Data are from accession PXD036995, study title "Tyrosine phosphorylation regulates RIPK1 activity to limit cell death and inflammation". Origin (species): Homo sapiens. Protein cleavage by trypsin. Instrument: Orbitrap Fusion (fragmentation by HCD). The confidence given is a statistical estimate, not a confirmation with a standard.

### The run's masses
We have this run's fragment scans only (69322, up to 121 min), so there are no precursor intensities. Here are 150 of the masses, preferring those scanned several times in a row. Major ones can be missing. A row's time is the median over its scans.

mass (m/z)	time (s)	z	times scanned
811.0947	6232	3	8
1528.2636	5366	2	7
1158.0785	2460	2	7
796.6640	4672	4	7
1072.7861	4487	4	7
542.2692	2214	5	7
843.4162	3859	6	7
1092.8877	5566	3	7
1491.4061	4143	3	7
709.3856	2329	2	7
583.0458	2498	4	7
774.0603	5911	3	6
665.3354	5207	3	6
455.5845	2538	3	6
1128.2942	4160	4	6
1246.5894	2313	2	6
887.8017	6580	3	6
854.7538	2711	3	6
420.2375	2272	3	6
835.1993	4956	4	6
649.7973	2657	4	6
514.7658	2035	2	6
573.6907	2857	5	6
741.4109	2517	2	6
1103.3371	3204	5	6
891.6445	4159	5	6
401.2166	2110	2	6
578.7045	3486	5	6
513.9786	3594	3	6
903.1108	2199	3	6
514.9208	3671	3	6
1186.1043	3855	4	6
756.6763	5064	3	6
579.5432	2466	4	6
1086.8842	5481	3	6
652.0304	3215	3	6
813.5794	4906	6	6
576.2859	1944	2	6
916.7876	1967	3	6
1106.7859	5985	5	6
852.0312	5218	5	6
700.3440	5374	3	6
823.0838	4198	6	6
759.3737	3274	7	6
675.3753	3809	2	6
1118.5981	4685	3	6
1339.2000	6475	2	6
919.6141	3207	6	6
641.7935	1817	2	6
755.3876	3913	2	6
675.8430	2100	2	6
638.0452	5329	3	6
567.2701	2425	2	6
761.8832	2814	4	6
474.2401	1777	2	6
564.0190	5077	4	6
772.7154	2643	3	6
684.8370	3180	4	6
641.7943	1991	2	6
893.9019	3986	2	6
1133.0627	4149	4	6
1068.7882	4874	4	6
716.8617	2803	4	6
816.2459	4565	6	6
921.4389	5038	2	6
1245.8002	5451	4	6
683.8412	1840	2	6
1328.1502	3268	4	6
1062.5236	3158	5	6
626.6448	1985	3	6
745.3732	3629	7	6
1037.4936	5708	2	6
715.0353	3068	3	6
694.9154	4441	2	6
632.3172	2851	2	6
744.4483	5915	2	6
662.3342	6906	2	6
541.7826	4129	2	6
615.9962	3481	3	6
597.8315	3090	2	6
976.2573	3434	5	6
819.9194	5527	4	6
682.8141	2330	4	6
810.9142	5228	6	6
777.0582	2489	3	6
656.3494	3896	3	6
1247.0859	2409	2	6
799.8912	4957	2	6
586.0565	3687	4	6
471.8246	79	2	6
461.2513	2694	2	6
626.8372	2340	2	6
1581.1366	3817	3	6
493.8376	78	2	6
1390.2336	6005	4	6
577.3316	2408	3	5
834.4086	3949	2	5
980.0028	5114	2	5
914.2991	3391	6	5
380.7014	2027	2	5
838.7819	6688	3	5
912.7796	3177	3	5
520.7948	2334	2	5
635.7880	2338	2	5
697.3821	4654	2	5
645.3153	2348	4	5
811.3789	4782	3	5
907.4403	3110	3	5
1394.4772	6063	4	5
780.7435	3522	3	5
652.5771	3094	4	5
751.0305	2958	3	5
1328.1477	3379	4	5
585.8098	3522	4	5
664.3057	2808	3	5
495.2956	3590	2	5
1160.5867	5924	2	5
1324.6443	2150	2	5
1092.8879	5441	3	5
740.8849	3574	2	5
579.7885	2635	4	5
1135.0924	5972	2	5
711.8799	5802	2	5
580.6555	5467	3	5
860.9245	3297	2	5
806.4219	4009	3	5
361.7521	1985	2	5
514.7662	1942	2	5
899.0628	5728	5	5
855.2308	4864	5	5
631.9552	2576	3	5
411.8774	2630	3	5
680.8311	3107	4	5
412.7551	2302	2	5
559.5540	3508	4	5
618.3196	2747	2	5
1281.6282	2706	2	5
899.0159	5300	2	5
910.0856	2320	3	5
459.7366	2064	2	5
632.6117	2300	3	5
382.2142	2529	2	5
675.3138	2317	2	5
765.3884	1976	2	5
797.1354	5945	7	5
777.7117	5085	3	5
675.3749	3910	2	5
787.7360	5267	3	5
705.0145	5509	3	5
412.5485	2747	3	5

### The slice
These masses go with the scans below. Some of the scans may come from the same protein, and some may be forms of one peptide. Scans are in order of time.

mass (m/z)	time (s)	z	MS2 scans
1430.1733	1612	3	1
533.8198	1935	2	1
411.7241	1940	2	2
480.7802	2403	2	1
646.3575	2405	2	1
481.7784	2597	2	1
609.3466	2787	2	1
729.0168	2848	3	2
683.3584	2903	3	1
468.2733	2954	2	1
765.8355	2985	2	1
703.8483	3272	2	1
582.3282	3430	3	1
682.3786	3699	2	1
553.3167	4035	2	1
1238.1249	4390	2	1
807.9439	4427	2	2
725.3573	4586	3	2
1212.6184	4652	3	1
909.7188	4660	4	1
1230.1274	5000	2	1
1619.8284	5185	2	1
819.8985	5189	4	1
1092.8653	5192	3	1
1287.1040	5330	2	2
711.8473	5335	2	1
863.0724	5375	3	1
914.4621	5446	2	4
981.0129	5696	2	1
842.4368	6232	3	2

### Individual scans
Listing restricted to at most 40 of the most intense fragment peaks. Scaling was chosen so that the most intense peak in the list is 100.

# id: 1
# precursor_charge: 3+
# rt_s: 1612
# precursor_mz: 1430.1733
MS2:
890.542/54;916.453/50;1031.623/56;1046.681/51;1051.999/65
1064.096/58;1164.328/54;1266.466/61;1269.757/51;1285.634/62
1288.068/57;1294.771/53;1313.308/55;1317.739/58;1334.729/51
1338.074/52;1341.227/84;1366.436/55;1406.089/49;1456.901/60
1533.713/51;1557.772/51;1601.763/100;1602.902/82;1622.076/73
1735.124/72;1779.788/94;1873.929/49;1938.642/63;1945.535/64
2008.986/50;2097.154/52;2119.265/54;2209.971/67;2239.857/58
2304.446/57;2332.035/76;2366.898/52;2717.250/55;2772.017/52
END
Peptide matches: no reliable match

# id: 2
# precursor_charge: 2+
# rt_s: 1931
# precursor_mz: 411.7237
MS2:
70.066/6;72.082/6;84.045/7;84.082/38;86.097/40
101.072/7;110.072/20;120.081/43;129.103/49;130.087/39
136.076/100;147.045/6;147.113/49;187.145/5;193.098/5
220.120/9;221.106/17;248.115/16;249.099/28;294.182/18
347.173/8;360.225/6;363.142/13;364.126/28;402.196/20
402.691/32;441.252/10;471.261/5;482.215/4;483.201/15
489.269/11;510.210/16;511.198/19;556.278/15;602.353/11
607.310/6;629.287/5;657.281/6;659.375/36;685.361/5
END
Peptide matches: {"YGIENVK": "95%"}
Fragment annotation: 72.082 (imm. V), 84.045 (imm. E-H2O), 84.082 (imm. K-NH3), 86.097 (imm. L/I), 129.103 (y1-H2O), 130.087 (y1-NH3), 136.076 (imm. Y), 147.113 (y1), 193.098 (a2), 360.225 (y3), 471.261 (y4-H2O), 489.269 (y4), 602.353 (y5), 659.375 (y6)

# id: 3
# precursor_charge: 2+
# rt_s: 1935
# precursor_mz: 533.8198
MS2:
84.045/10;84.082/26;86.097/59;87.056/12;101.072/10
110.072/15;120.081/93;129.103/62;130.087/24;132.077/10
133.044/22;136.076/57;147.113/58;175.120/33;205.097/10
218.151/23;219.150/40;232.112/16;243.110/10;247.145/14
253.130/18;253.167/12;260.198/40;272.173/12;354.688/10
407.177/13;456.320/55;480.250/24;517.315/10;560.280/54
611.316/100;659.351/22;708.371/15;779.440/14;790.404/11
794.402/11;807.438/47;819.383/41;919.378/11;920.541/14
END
Peptide matches: {"LRPEDPVLK": "99%"}
Fragment annotation: 84.045 (imm. E-H2O), 84.082 (imm. K-NH3), 86.097 (imm. L/I), 129.103 (y1-H2O), 130.087 (y1-NH3), 147.113 (y1), 253.167 (b2-NH3), 260.198 (y2), 354.688 (b6^2), 456.320 (y4), 611.316 (b5), 708.371 (b6), 779.440 (y7-H2O), 807.438 (b7)
Probable second peptide in the scan: FVC[+57.0215]VGGSPSR (2+, m/z 533.26): 175.120 (y1), 247.145 (b2), 407.177 (b3), 560.280 (y6), 659.351 (y7), 819.383 (y8)

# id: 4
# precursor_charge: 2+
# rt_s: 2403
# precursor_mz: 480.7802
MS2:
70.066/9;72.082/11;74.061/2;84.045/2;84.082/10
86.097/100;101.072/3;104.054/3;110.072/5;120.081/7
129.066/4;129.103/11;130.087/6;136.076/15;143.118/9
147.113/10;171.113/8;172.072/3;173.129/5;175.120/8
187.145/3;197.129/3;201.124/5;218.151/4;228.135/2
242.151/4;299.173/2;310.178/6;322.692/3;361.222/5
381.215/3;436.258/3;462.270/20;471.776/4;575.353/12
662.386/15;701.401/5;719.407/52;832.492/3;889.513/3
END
Peptide matches: {"AGLGSITSVR": "99%"}
Fragment annotation: 72.082 (imm. V), 74.061 (imm. T), 86.097 (imm. L/I), 101.072 (a2), 129.066 (b2), 143.118 (int. GL-CO), 171.113 (int. GL), 173.129 (int. SI-CO), 175.120 (y1), 201.124 (int. SI), 228.135 (int. GLG), 242.151 (b3), 299.173 (b4), 322.692 (y6-H2O^2), 361.222 (y3), 436.258 (y9-H2O^2), 462.270 (y4), 471.776 (precursor-H2O^2), 575.353 (y5), 662.386 (y6), 701.401 (y7-H2O), 719.407 (y7), 832.492 (y8), 889.513 (y9)

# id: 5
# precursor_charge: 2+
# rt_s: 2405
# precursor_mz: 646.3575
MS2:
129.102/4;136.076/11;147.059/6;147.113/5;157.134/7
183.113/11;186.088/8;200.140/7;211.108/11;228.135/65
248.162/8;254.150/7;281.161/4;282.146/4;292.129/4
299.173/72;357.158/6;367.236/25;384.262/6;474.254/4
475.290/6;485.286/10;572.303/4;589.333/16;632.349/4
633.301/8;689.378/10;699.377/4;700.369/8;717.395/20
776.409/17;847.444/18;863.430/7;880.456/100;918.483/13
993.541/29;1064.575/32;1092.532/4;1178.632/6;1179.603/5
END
Peptide matches: {"LNAIYQNNLTK": "99%"}
Fragment annotation: 129.102 (y1-H2O), 136.076 (imm. Y), 147.113 (y1), 186.088 (int. NA), 200.140 (a2), 211.108 (b2-NH3), 228.135 (b2), 248.162 (y2), 281.161 (b3-H2O), 282.146 (b3-NH3), 292.129 (int. YQ), 299.173 (b3), 475.290 (y4), 572.303 (y5-NH3), 589.333 (y5), 699.377 (y6-H2O), 700.369 (y6-NH3), 717.395 (y6), 863.430 (y7-NH3), 880.456 (y7), 993.541 (y8), 1064.575 (y9), 1178.632 (y10)

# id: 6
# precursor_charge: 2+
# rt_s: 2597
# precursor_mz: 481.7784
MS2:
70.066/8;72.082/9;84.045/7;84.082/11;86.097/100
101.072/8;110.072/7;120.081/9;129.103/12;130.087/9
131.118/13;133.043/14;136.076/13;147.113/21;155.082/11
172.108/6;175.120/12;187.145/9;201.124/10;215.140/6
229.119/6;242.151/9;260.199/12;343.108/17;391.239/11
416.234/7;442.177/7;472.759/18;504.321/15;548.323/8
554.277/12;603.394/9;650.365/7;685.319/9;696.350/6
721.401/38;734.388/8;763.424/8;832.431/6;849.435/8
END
Peptide matches: {"LQANFTIR": "90%"}
Fragment annotation: 84.045 (imm. Q-NH3), 86.097 (imm. L/I), 101.072 (imm. Q), 120.081 (imm. F), 175.120 (y1), 242.151 (b2), 416.234 (y7-H2O^2), 650.365 (y5), 721.401 (y6), 832.431 (y7-NH3)
Probable second peptide in the scan: QAC[+57.0215]VLMIK (2+, m/z 481.76): 147.113 (y1), 260.199 (y2), 391.239 (y3), 504.321 (y4), 603.394 (y5), 763.424 (y6)

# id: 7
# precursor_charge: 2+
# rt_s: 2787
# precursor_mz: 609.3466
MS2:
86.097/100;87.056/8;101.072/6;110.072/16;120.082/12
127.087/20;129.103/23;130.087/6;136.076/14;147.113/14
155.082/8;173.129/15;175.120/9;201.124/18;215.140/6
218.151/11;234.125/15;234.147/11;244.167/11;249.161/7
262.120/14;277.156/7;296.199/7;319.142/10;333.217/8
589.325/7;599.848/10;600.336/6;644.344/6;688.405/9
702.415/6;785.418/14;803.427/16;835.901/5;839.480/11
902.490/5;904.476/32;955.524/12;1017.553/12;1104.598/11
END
Peptide matches: {"LSLTDNQIVSK": "99%"}
Fragment annotation: 86.097 (imm. L/I), 87.056 (imm. N), 101.072 (imm. Q), 129.103 (y1-H2O), 130.087 (y1-NH3), 147.113 (y1), 173.129 (a2), 201.124 (b2), 215.140 (int. LT), 234.147 (y2), 296.199 (b3-H2O), 333.217 (y3), 600.336 (precursor-H2O^2), 688.405 (y6), 785.418 (y7-H2O), 803.427 (y7), 904.476 (y8), 1017.553 (y9), 1104.598 (y10)

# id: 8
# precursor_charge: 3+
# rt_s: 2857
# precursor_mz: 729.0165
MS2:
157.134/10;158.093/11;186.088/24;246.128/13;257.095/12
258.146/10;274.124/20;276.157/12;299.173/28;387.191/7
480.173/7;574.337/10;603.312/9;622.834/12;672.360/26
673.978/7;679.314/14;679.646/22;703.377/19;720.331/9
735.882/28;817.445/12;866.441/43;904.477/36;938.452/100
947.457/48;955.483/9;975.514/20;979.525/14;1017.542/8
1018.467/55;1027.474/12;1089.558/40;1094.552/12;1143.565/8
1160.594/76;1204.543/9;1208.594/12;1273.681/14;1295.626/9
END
Peptide matches: none found
Seems to contain ions of: NAIANASTLAEVER (2+, m/z 729.89): 186.088 (b2), 299.173 (b3), 603.312 (y5), 817.445 (y7), 904.477 (y8), 975.514 (y9), 1089.558 (y10), 1160.594 (y11), 1273.681 (y12)

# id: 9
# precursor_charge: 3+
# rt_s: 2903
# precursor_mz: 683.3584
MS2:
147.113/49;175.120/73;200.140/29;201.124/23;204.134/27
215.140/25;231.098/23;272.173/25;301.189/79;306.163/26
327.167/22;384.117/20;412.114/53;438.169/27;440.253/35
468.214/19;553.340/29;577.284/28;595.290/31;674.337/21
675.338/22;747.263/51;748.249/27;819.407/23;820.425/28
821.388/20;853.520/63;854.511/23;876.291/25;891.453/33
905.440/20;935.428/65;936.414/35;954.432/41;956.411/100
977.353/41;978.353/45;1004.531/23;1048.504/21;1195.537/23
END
Peptide matches: {"SQIHEPENLM[+15.9949]PTQIIPGK": "90%"}
Fragment annotation: 147.113 (y1), 204.134 (y2), 301.189 (y3), 327.167 (int. PTQ), 440.253 (int. PTQI), 468.214 (b8^2), 553.340 (int. PTQII), 577.284 (b5-H2O), 595.290 (b5), 674.337 (b6-H2O), 821.388 (b7), 853.520 (y8), 935.428 (b8), 1048.504 (b9), 1195.537 (b10)

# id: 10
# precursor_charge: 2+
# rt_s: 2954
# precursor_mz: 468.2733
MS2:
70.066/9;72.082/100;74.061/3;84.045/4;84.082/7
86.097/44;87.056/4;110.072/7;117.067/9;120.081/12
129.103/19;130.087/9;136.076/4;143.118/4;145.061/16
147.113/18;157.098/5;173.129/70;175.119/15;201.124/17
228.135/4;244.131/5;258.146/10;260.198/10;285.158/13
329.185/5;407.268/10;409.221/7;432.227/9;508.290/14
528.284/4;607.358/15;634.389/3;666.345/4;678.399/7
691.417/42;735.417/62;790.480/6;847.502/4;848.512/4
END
Peptide matches: {"SLGAVVFSR": "99%"}
Fragment annotation: 72.082 (imm. V), 86.097 (imm. L/I), 120.081 (imm. F), 173.129 (a2), 175.119 (y1), 201.124 (b2), 228.135 (int. GAV), 258.146 (b3), 329.185 (b4), 409.221 (y3), 508.290 (y4), 607.358 (y5), 678.399 (y6), 735.417 (y7)

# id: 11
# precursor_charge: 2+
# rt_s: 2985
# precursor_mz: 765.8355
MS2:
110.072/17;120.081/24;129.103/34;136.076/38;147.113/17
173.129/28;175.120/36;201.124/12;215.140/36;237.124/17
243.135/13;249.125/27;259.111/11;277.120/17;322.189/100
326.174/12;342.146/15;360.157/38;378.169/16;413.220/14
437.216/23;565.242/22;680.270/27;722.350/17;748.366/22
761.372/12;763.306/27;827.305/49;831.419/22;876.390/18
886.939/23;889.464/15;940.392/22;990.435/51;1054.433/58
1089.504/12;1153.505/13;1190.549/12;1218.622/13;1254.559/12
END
Peptide matches: {"EFTVNIM[+15.9949]DTC[+57.0215]ER": "99%"}
Fragment annotation: 120.081 (imm. F), 175.120 (y1), 249.125 (a2), 259.111 (b2-H2O), 277.120 (b2), 360.157 (b3-H2O), 378.169 (b3), 565.242 (y4), 680.270 (y5), 763.306 (y6-CH4SO), 827.305 (y6), 876.390 (y7-CH4SO), 940.392 (y7), 990.435 (y8-CH4SO), 1054.433 (y8), 1089.504 (y9-CH4SO), 1153.505 (y9), 1190.549 (y10-CH4SO), 1254.559 (y10)

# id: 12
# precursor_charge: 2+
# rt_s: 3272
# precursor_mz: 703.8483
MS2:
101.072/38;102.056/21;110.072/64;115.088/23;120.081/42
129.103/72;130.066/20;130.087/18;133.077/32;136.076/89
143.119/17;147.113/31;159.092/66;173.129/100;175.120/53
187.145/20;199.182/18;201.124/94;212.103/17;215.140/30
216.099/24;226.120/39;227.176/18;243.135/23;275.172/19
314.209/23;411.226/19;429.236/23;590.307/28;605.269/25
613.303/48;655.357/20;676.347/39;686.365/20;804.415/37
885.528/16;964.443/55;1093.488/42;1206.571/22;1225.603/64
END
Peptide matches: {"SLLEC[+57.0215]SAEEIAGK": "99%"}
Fragment annotation: 102.056 (imm. E), 129.103 (y1-H2O), 130.087 (y1-NH3), 147.113 (y1), 173.129 (a2), 201.124 (b2), 275.172 (y3), 314.209 (b3), 804.415 (y8), 964.443 (y9), 1093.488 (y10), 1206.571 (y11)

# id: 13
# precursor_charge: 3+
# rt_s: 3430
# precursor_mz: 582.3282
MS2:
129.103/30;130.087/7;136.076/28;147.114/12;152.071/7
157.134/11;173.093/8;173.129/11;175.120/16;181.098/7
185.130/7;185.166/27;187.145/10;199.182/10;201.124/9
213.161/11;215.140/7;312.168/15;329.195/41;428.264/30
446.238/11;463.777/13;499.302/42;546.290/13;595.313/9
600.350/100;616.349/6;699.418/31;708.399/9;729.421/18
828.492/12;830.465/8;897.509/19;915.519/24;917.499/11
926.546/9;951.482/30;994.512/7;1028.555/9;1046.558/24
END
Peptide matches: {"KTLSGLEVSMVTAVPGR": "99%"}
Fragment annotation: 173.093 (int. TA), 173.129 (int. LS-CO), 175.120 (y1), 187.145 (int. TL-CO), 201.124 (int. LS), 215.140 (int. TL), 312.168 (y3-NH3), 329.195 (y3), 428.264 (y4), 499.302 (y5), 600.350 (y6), 699.418 (y7), 729.421 (b7), 828.492 (b8), 830.465 (y8), 897.509 (b9-H2O), 915.519 (b9), 917.499 (y9), 1028.555 (b10-H2O), 1046.558 (b10)

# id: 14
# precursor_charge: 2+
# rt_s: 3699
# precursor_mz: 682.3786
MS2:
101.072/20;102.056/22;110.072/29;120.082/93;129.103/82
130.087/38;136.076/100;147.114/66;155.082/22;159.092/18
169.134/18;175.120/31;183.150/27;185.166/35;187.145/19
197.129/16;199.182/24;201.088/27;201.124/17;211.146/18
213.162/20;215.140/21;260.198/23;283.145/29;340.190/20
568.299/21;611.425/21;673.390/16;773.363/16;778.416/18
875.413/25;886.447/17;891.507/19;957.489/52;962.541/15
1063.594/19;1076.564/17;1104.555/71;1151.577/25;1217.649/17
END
Peptide matches: {"MNREEILAFIK": "99%"}
Fragment annotation: 102.056 (imm. E), 120.082 (imm. F), 129.103 (y1-H2O), 130.087 (y1-NH3), 147.114 (y1), 260.198 (y2), 773.363 (b6), 886.447 (b7), 957.489 (b8), 1076.564 (a9), 1104.555 (b9), 1217.649 (b10)

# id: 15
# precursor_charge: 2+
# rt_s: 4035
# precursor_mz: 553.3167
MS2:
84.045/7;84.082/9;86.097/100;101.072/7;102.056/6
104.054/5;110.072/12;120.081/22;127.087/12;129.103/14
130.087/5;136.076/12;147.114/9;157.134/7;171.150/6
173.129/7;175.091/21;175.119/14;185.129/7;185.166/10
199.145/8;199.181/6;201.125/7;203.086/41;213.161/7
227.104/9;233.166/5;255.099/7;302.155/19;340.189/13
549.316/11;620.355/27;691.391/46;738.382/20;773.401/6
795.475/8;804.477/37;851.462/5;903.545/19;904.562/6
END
Peptide matches: {"AMVLAAFVQR": "99%"}
Fragment annotation: 84.045 (imm. Q-NH3), 86.097 (imm. L/I), 101.072 (imm. Q), 104.054 (imm. M), 120.081 (imm. F), 157.134 (int. LA-CO), 175.091 (a2), 175.119 (y1), 185.129 (int. LA), 185.166 (int. VL-CO), 203.086 (b2), 213.161 (int. VL), 302.155 (b3), 549.316 (y4), 620.355 (y5), 691.391 (y6), 804.477 (y7), 903.545 (y8)

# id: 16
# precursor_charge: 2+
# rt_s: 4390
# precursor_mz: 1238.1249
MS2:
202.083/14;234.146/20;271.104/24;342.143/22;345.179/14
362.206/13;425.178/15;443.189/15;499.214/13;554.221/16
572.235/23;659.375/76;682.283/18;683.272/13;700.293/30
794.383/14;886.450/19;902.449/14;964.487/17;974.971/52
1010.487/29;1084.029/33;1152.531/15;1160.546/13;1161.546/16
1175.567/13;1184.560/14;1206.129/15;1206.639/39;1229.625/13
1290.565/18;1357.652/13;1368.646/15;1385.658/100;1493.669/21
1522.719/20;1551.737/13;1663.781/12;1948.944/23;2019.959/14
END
Peptide matches: {"VVGIHMQGLGC[+57.0215]DEM[+15.9949]LQGFAVAVK": "30%", "VVGIHM[+15.9949]QGLGC[+57.0215]DEMLQGFAVAVK": "30%"}
Positional isomers that this scan does not fully resolve.
Fragment annotation under the best match: 1522.719 (y14-H2O)

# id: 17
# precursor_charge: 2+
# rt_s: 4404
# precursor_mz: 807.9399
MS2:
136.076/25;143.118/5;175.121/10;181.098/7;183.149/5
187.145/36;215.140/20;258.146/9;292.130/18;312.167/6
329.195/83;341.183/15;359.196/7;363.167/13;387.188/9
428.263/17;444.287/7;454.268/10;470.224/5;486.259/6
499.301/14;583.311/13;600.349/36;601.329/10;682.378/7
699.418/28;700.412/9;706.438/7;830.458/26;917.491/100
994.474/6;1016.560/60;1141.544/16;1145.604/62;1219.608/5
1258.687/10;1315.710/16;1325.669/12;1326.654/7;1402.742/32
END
Peptide matches: no reliable match

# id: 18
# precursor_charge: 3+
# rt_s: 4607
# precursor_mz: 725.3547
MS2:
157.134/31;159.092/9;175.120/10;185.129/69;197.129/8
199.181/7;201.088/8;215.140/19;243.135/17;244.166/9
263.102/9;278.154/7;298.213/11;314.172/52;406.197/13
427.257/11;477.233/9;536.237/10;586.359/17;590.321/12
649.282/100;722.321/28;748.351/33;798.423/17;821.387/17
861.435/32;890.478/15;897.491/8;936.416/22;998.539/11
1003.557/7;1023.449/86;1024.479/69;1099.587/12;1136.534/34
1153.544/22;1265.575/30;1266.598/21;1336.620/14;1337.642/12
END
Peptide matches: {"FDTFSQYWTTVSSLHQAR": "90%"}
Fragment annotation: 159.092 (imm. W), 175.120 (y1), 263.102 (b2), 798.423 (y7), 897.491 (y8), 998.539 (y9), 1099.587 (y10)
Probable second peptide in the scan: LALEYIVPC[+57.0215]MNK (2+, m/z 725.88): 185.129 (b2), 298.213 (b3), 427.257 (b4), 590.321 (b5), 649.282 (y5), 748.351 (y6), 861.435 (y7), 1153.544 (y9)

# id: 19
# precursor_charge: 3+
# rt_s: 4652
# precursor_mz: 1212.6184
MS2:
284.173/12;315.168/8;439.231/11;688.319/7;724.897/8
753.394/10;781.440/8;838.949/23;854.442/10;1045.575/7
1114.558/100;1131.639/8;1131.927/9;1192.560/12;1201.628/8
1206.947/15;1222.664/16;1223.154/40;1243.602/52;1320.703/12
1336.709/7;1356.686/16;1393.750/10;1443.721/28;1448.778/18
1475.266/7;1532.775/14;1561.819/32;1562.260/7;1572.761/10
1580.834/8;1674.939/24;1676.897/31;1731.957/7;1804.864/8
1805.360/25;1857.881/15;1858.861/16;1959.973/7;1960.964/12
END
Peptide matches: {"EDSKLDYNNIPTVVFSHPPIGTVGLTEDEAIHK": "60%"}
Fragment annotation: 284.173 (y2), 315.168 (int. GTVG), 439.231 (int. NNIP), 688.319 (b6), 838.949 (y16^2), 1192.560 (b10), 1206.947 (precursor-NH3^3), 1222.664 (y23^2), 1561.819 (y15-H2O), 1676.897 (y16), 1804.864 (b16-H2O), 1959.973 (b17), 1960.964 (b17 isotope)

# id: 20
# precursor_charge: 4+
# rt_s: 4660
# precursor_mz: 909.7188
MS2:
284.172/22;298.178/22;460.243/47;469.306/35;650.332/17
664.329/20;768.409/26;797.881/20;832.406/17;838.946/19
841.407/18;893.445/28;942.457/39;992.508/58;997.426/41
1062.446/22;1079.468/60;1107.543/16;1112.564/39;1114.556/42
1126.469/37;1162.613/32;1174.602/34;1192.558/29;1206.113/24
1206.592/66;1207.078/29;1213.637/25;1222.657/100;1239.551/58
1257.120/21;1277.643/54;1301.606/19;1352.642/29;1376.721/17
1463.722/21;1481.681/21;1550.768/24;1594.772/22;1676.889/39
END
Peptide matches: {"EDSKLDYNNIPTVVFSHPPIGTVGLTEDEAIHK": "60%"}
Fragment annotation: 284.172 (y2), 298.178 (int. PTV), 838.946 (y16^2), 841.407 (y7), 942.457 (y8), 1062.446 (b9-NH3), 1079.468 (b9), 1112.564 (y10), 1192.558 (b10), 1213.637 (y23-H2O^2), 1222.657 (y23^2), 1676.889 (y16)

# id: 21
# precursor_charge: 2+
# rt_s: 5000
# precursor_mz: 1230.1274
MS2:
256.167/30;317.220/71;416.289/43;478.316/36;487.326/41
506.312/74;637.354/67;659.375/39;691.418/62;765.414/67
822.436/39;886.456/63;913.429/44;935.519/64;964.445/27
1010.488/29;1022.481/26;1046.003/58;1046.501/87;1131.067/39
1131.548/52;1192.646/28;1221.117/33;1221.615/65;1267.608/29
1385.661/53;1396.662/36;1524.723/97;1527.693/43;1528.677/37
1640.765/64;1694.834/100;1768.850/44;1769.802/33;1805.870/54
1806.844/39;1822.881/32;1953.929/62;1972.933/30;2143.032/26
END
Peptide matches: {"VVGIHMQGLGC[+57.0215]DEMLQGFAVAVK": "99%"}
Fragment annotation: 256.167 (b3), 317.220 (y3), 416.289 (y4), 478.316 (a5), 487.326 (y5), 506.312 (b5), 637.354 (b6), 691.418 (y7), 765.414 (b7), 822.436 (b8), 913.429 (b17^2), 935.519 (b9), 1022.481 (b19^2), 1046.003 (y19^2), 1046.501 (y19^2 isotope), 1131.067 (y21^2), 1192.646 (y11), 1221.117 (precursor-H2O^2), 1221.615 (precursor-NH3^2), 1267.608 (b12), 1396.662 (b13), 1524.723 (y14), 1527.693 (b14), 1640.765 (b15), 1694.834 (y16), 1768.850 (b16), 1805.870 (y17-NH3), 1822.881 (y17), 1953.929 (y18), 1972.933 (b18), 2143.032 (b20)

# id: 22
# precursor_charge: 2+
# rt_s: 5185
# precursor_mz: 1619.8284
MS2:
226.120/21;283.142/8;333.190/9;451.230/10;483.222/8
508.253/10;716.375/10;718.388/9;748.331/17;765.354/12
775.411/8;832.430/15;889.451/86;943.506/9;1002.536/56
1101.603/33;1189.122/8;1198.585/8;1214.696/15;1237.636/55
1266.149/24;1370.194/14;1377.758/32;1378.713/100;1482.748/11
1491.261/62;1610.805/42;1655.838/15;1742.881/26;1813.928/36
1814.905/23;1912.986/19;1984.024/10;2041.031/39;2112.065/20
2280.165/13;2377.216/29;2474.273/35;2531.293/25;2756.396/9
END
Peptide matches: {"QEPQPQGPPPAAGAVASYDYLVIGGGSGGLASAR": "99%"}
Fragment annotation: 226.120 (int. PQ), 283.142 (int. PQG), 333.190 (y3), 451.230 (int. PQPQ), 483.222 (b4), 508.253 (int. PQPQG), 718.388 (y8), 748.331 (b7-NH3), 765.354 (b7), 775.411 (y9), 832.430 (y10), 889.451 (y11), 1002.536 (y12), 1101.603 (y13), 1189.122 (y26^2), 1198.585 (b12), 1214.696 (y14), 1237.636 (y27^2), 1266.149 (y28^2), 1370.194 (y30-NH3^2), 1377.758 (y15), 1378.713 (y30^2), 1482.748 (y32-NH3^2), 1491.261 (y32^2), 1610.805 (precursor-H2O^2), 1655.838 (y17), 1742.881 (y18), 1813.928 (y19), 1912.986 (y20), 1984.024 (y21), 2041.031 (y22), 2112.065 (y23), 2280.165 (y25), 2377.216 (y26), 2474.273 (y27), 2531.293 (y28), 2756.396 (y30)

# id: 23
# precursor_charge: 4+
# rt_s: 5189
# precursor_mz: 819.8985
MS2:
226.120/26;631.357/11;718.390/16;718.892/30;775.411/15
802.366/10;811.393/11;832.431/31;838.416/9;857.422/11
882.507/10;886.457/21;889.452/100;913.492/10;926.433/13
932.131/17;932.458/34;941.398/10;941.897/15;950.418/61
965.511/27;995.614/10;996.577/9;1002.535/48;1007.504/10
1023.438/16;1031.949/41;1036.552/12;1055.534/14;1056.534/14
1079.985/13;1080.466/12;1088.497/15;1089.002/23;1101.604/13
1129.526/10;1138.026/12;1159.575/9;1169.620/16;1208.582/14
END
Peptide matches: {"QEPQPQGPPPAAGAVASYDYLVIGGGSGGLASAR with a calcium ion in place of two protons (+37.947 Da) (unlocalised)": "40%"}
Fragment annotation: 631.357 (y7), 718.390 (y8), 775.411 (y9), 832.431 (y10), 889.452 (y11), 926.433 (y19^2), 1002.535 (y12), 1101.604 (y13), 1159.575 (y25^2)

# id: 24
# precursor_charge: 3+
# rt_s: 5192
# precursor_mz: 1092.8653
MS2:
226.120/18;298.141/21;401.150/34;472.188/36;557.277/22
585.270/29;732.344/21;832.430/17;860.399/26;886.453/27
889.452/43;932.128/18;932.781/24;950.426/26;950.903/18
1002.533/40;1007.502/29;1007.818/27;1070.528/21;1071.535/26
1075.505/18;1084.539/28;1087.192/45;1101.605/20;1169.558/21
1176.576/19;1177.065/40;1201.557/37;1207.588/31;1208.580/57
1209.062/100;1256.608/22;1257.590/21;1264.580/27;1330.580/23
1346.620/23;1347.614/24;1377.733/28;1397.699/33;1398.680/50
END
Peptide matches: {"QEPQPQGPPPAAGAVASYDYLVIGGGSGGLASAR, carrying a potassium ion in place of a proton (+37.956 Da) at an undetermined site": "40%"}
Fragment annotation: 832.430 (y10), 889.452 (y11), 1002.533 (y12), 1075.505 (y23^2), 1087.192 (precursor-NH3^3), 1101.605 (y13), 1256.608 (y27^2), 1377.733 (y15), 1397.699 (y30^2)

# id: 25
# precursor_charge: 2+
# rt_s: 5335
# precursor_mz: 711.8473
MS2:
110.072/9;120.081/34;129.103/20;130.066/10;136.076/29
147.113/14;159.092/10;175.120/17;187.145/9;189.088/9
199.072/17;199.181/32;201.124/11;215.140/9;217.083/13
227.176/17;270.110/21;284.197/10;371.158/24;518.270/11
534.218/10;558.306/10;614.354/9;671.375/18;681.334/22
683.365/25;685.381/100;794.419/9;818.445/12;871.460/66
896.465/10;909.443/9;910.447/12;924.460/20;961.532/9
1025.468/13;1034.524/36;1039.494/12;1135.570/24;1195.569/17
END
Peptide matches: {"DTATYWPLNWR": "99%"}
Fragment annotation: 136.076 (imm. Y), 159.092 (imm. W), 175.120 (y1), 189.088 (a2), 199.072 (b2-H2O), 217.083 (b2), 270.110 (b3-H2O), 371.158 (b4-H2O), 534.218 (b5-H2O), 685.381 (y5), 871.460 (y6), 1034.524 (y7), 1135.570 (y8)

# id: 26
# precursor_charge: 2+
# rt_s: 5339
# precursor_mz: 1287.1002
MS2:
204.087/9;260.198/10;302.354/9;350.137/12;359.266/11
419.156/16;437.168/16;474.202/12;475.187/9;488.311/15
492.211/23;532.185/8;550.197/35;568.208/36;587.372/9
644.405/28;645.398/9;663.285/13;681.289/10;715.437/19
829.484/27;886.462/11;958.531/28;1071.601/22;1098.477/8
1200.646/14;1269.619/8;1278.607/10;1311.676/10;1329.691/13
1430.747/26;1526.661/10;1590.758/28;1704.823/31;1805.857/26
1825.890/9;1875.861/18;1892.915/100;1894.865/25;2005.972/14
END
Peptide matches: {"SFDSMISTNC[+57.0215]TEELENAGVEVLK": "99%"}
Fragment annotation: 260.198 (y2), 350.137 (b3), 359.266 (y3), 419.156 (b4-H2O), 437.168 (b4), 488.311 (y4), 550.197 (b5-H2O), 568.208 (b5), 587.372 (y5), 644.405 (y6), 663.285 (b6-H2O), 681.289 (b6), 715.437 (y7), 829.484 (y8), 958.531 (y9), 1071.601 (y10), 1200.646 (y11), 1311.676 (y12-H2O), 1329.691 (y12), 1430.747 (y13), 1590.758 (y14), 1704.823 (y15), 1805.857 (y16), 1875.861 (y17-NH3), 1892.915 (y17), 2005.972 (y18)

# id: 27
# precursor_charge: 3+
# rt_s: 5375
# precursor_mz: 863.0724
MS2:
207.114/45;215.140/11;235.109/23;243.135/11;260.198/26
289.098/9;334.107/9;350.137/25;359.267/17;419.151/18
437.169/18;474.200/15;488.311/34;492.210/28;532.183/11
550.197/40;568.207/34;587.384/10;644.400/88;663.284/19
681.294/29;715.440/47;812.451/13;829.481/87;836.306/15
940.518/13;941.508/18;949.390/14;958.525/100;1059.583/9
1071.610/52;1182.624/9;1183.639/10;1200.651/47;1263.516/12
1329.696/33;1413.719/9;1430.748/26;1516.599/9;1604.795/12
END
Against scan 26, this peptide measures about 14.01 Da heavier. Recurring here: scan 26's y6, y7, y8, y9, y10, y11, y12 and y13. Shifted by that mass: scan 26's y14 to 1604.795.
Peptide matches: {"SFDSMISTNC[+71.0371]TEELENAGVEVLK": "90%"}
Fragment annotation: 207.114 (a2), 215.140 (int. EL-CO), 235.109 (b2), 243.135 (int. EL), 260.198 (y2), 289.098 (int. NC[+71.0371]), 334.107 (int. DSM), 350.137 (b3), 359.267 (y3), 437.169 (b4), 488.311 (y4), 550.197 (b5-H2O), 568.207 (b5), 587.384 (y5), 644.400 (y6), 663.284 (b6-H2O), 681.294 (b6), 715.440 (y7), 812.451 (y8-NH3), 829.481 (y8), 940.518 (y9-H2O), 958.525 (y9), 1071.610 (y10), 1200.651 (y11), 1329.696 (y12), 1413.719 (y13-NH3), 1430.748 (y13), 1516.599 (b13), 1604.795 (y14)

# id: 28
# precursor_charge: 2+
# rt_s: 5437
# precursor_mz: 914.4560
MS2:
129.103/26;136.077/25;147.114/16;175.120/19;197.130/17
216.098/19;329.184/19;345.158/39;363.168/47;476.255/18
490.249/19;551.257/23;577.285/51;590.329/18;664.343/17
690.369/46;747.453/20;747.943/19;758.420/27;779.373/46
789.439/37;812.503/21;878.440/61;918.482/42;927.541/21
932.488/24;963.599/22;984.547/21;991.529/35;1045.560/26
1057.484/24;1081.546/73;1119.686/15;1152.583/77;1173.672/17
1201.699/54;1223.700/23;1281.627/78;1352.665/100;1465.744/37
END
Peptide matches: {"FSQLAEAYEVLSDEVK": "99%"}
Fragment annotation: 129.103 (y1-H2O), 136.077 (imm. Y), 147.114 (y1), 216.098 (int. SQ), 329.184 (int. SQL), 345.158 (b3-H2O), 363.168 (b3), 476.255 (b4), 490.249 (y4), 577.285 (y5), 690.369 (y6), 789.439 (y7), 918.482 (y8), 1081.546 (y9), 1152.583 (y10), 1281.627 (y11), 1352.665 (y12), 1465.744 (y13)

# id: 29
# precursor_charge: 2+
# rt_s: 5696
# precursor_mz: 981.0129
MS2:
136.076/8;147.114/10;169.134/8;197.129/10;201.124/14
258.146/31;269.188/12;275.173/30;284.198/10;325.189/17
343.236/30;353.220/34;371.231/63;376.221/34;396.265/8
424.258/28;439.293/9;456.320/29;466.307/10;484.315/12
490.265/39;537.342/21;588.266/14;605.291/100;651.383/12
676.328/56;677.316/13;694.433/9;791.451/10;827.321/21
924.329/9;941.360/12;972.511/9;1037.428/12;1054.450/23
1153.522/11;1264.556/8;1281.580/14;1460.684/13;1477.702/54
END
Peptide matches: {"ISLGLPVGAVINC[+47.9847]ADNTGAK": "90%"}
Fragment annotation: 147.114 (y1), 169.134 (int. PV-CO), 197.129 (int. PV), 201.124 (b2), 258.146 (y3-NH3), 275.173 (y3), 284.198 (int. LGL), 325.189 (int. PVGA), 343.236 (a4), 353.220 (b4-H2O), 371.231 (b4), 376.221 (y4), 424.258 (int. PVGAV), 456.320 (a5), 466.307 (b5-H2O), 484.315 (b5), 490.265 (y5), 537.342 (int. PVGAVI), 588.266 (y6-NH3), 605.291 (y6), 676.328 (y7), 827.321 (y8), 941.360 (y9), 1037.428 (y10-NH3), 1054.450 (y10), 1153.522 (y11), 1264.556 (y13-NH3), 1281.580 (y13), 1460.684 (y15-NH3), 1477.702 (y15)

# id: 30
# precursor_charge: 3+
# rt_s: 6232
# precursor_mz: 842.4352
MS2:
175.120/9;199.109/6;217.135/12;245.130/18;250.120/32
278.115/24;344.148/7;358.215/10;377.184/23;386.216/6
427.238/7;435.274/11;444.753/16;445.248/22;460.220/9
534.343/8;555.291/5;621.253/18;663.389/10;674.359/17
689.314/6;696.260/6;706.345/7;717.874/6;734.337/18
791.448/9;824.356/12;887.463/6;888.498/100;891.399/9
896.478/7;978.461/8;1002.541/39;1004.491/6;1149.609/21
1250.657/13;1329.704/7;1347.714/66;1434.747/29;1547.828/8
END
Peptide matches: {"NYVEDIPFLSPTFNPQEVFIR": "99%"}
Fragment annotation: 175.120 (y1), 199.109 (int. PT), 217.135 (int. PF-CO), 245.130 (int. PF), 250.120 (a2), 278.115 (b2), 344.148 (int. VED), 358.215 (int. IPF), 377.184 (b3), 435.274 (y3), 444.753 (y7^2), 445.248 (int. PFLS), 460.220 (int. PTFN), 534.343 (y4), 621.253 (b5), 663.389 (y5), 674.359 (y11^2), 706.345 (a6), 717.874 (y12^2), 734.337 (b6), 791.448 (y6), 888.498 (y7), 896.478 (y15^2), 978.461 (b8), 1002.541 (y8), 1149.609 (y9), 1250.657 (y10), 1329.704 (y11-H2O), 1347.714 (y11), 1434.747 (y12), 1547.828 (y13)

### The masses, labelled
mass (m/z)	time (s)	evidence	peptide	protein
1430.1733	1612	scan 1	no label	-
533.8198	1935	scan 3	LRPEDPVLK	GEMIN5
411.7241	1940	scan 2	YGIENVK	GSR
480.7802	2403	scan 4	AGLGSITSVR	KDM3A
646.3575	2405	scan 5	LNAIYQNNLTK	GSR
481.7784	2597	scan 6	LQANFTIR	TRMT1
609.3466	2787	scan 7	LSLTDNQIVSK	KDM3A
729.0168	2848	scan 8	no label	-
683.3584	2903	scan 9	SQIHEPENLM[+15.9949]PTQIIPGK	KDM3A
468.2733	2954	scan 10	SLGAVVFSR	OIP5
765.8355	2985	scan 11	EFTVNIM[+15.9949]DTC[+57.0215]ER	DNAJA3
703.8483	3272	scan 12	SLLEC[+57.0215]SAEEIAGK	UBR2
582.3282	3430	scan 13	KTLSGLEVSMVTAVPGR	GSR
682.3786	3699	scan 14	MNREEILAFIK	RABGGTB
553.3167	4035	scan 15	AMVLAAFVQR	UBR2
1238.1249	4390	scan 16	VVGIHMQGLGC[+57.0215]DEM[+15.9949]LQGFAVAVK (only a guess)	GSR, if the peptide is right
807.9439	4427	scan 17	no label	-
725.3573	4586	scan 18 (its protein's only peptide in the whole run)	FDTFSQYWTTVSSLHQAR	IPP (rests on one peptide)
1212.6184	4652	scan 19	EDSKLDYNNIPTVVFSHPPIGTVGLTEDEAIHK (uncertain)	GSR, if the peptide is right
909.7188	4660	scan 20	EDSKLDYNNIPTVVFSHPPIGTVGLTEDEAIHK (uncertain)	GSR, if the peptide is right
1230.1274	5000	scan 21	VVGIHMQGLGC[+57.0215]DEMLQGFAVAVK	GSR
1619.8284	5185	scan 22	QEPQPQGPPPAAGAVASYDYLVIGGGSGGLASAR	GSR
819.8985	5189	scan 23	QEPQPQGPPPAAGAVASYDYLVIGGGSGGLASAR + a calcium ion in place of two protons (+37.947 Da) (site open) (only a guess)	GSR, if the peptide is right
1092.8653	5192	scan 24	QEPQPQGPPPAAGAVASYDYLVIGGGSGGLASAR with a potassium ion in place of a proton (+37.956 Da) (unlocalised) (only a guess)	GSR, if the peptide is right
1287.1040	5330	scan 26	SFDSMISTNC[+57.0215]TEELENAGVEVLK	GSR
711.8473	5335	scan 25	DTATYWPLNWR	UBR7
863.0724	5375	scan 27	SFDSMISTNC[+71.0371]TEELENAGVEVLK	GSR
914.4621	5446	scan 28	FSQLAEAYEVLSDEVK	DNAJA3
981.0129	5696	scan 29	ISLGLPVGAVINC[+47.9847]ADNTGAK	RPL23
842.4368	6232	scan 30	NYVEDIPFLSPTFNPQEVFIR	ACP6

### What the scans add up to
- Scans 2, 5, 13, 21, 22, 26 and 27: 6 peptides of Glutathione reductase, mitochondrial (GSR, P00390). These scans cover residues 48-81, 154-164, 269-291, 300-316, 435-441 and 474-496 of its 522 residues. Scans 16, 19, 20, 23 and 24 may belong here too.
- Scans 4, 7 and 9: 3 peptides of Lysine-specific demethylase 3A (KDM3A, Q9Y4C1). These scans cover residues 123-132, 158-168 and 712-729 of its 1321 residues.
- Scans 11 and 28: 2 peptides of DnaJ homolog subfamily A member 3, mitochondrial (DNAJA3, Q96EY1). These scans cover residues 135-150 and 227-238 of its 480 residues.
- Scans 12 and 15: 2 peptides of E3 ubiquitin-protein ligase UBR2 (UBR2, Q8IWV8). These scans cover residues 15-27 and 1123-1132 of its 1755 residues.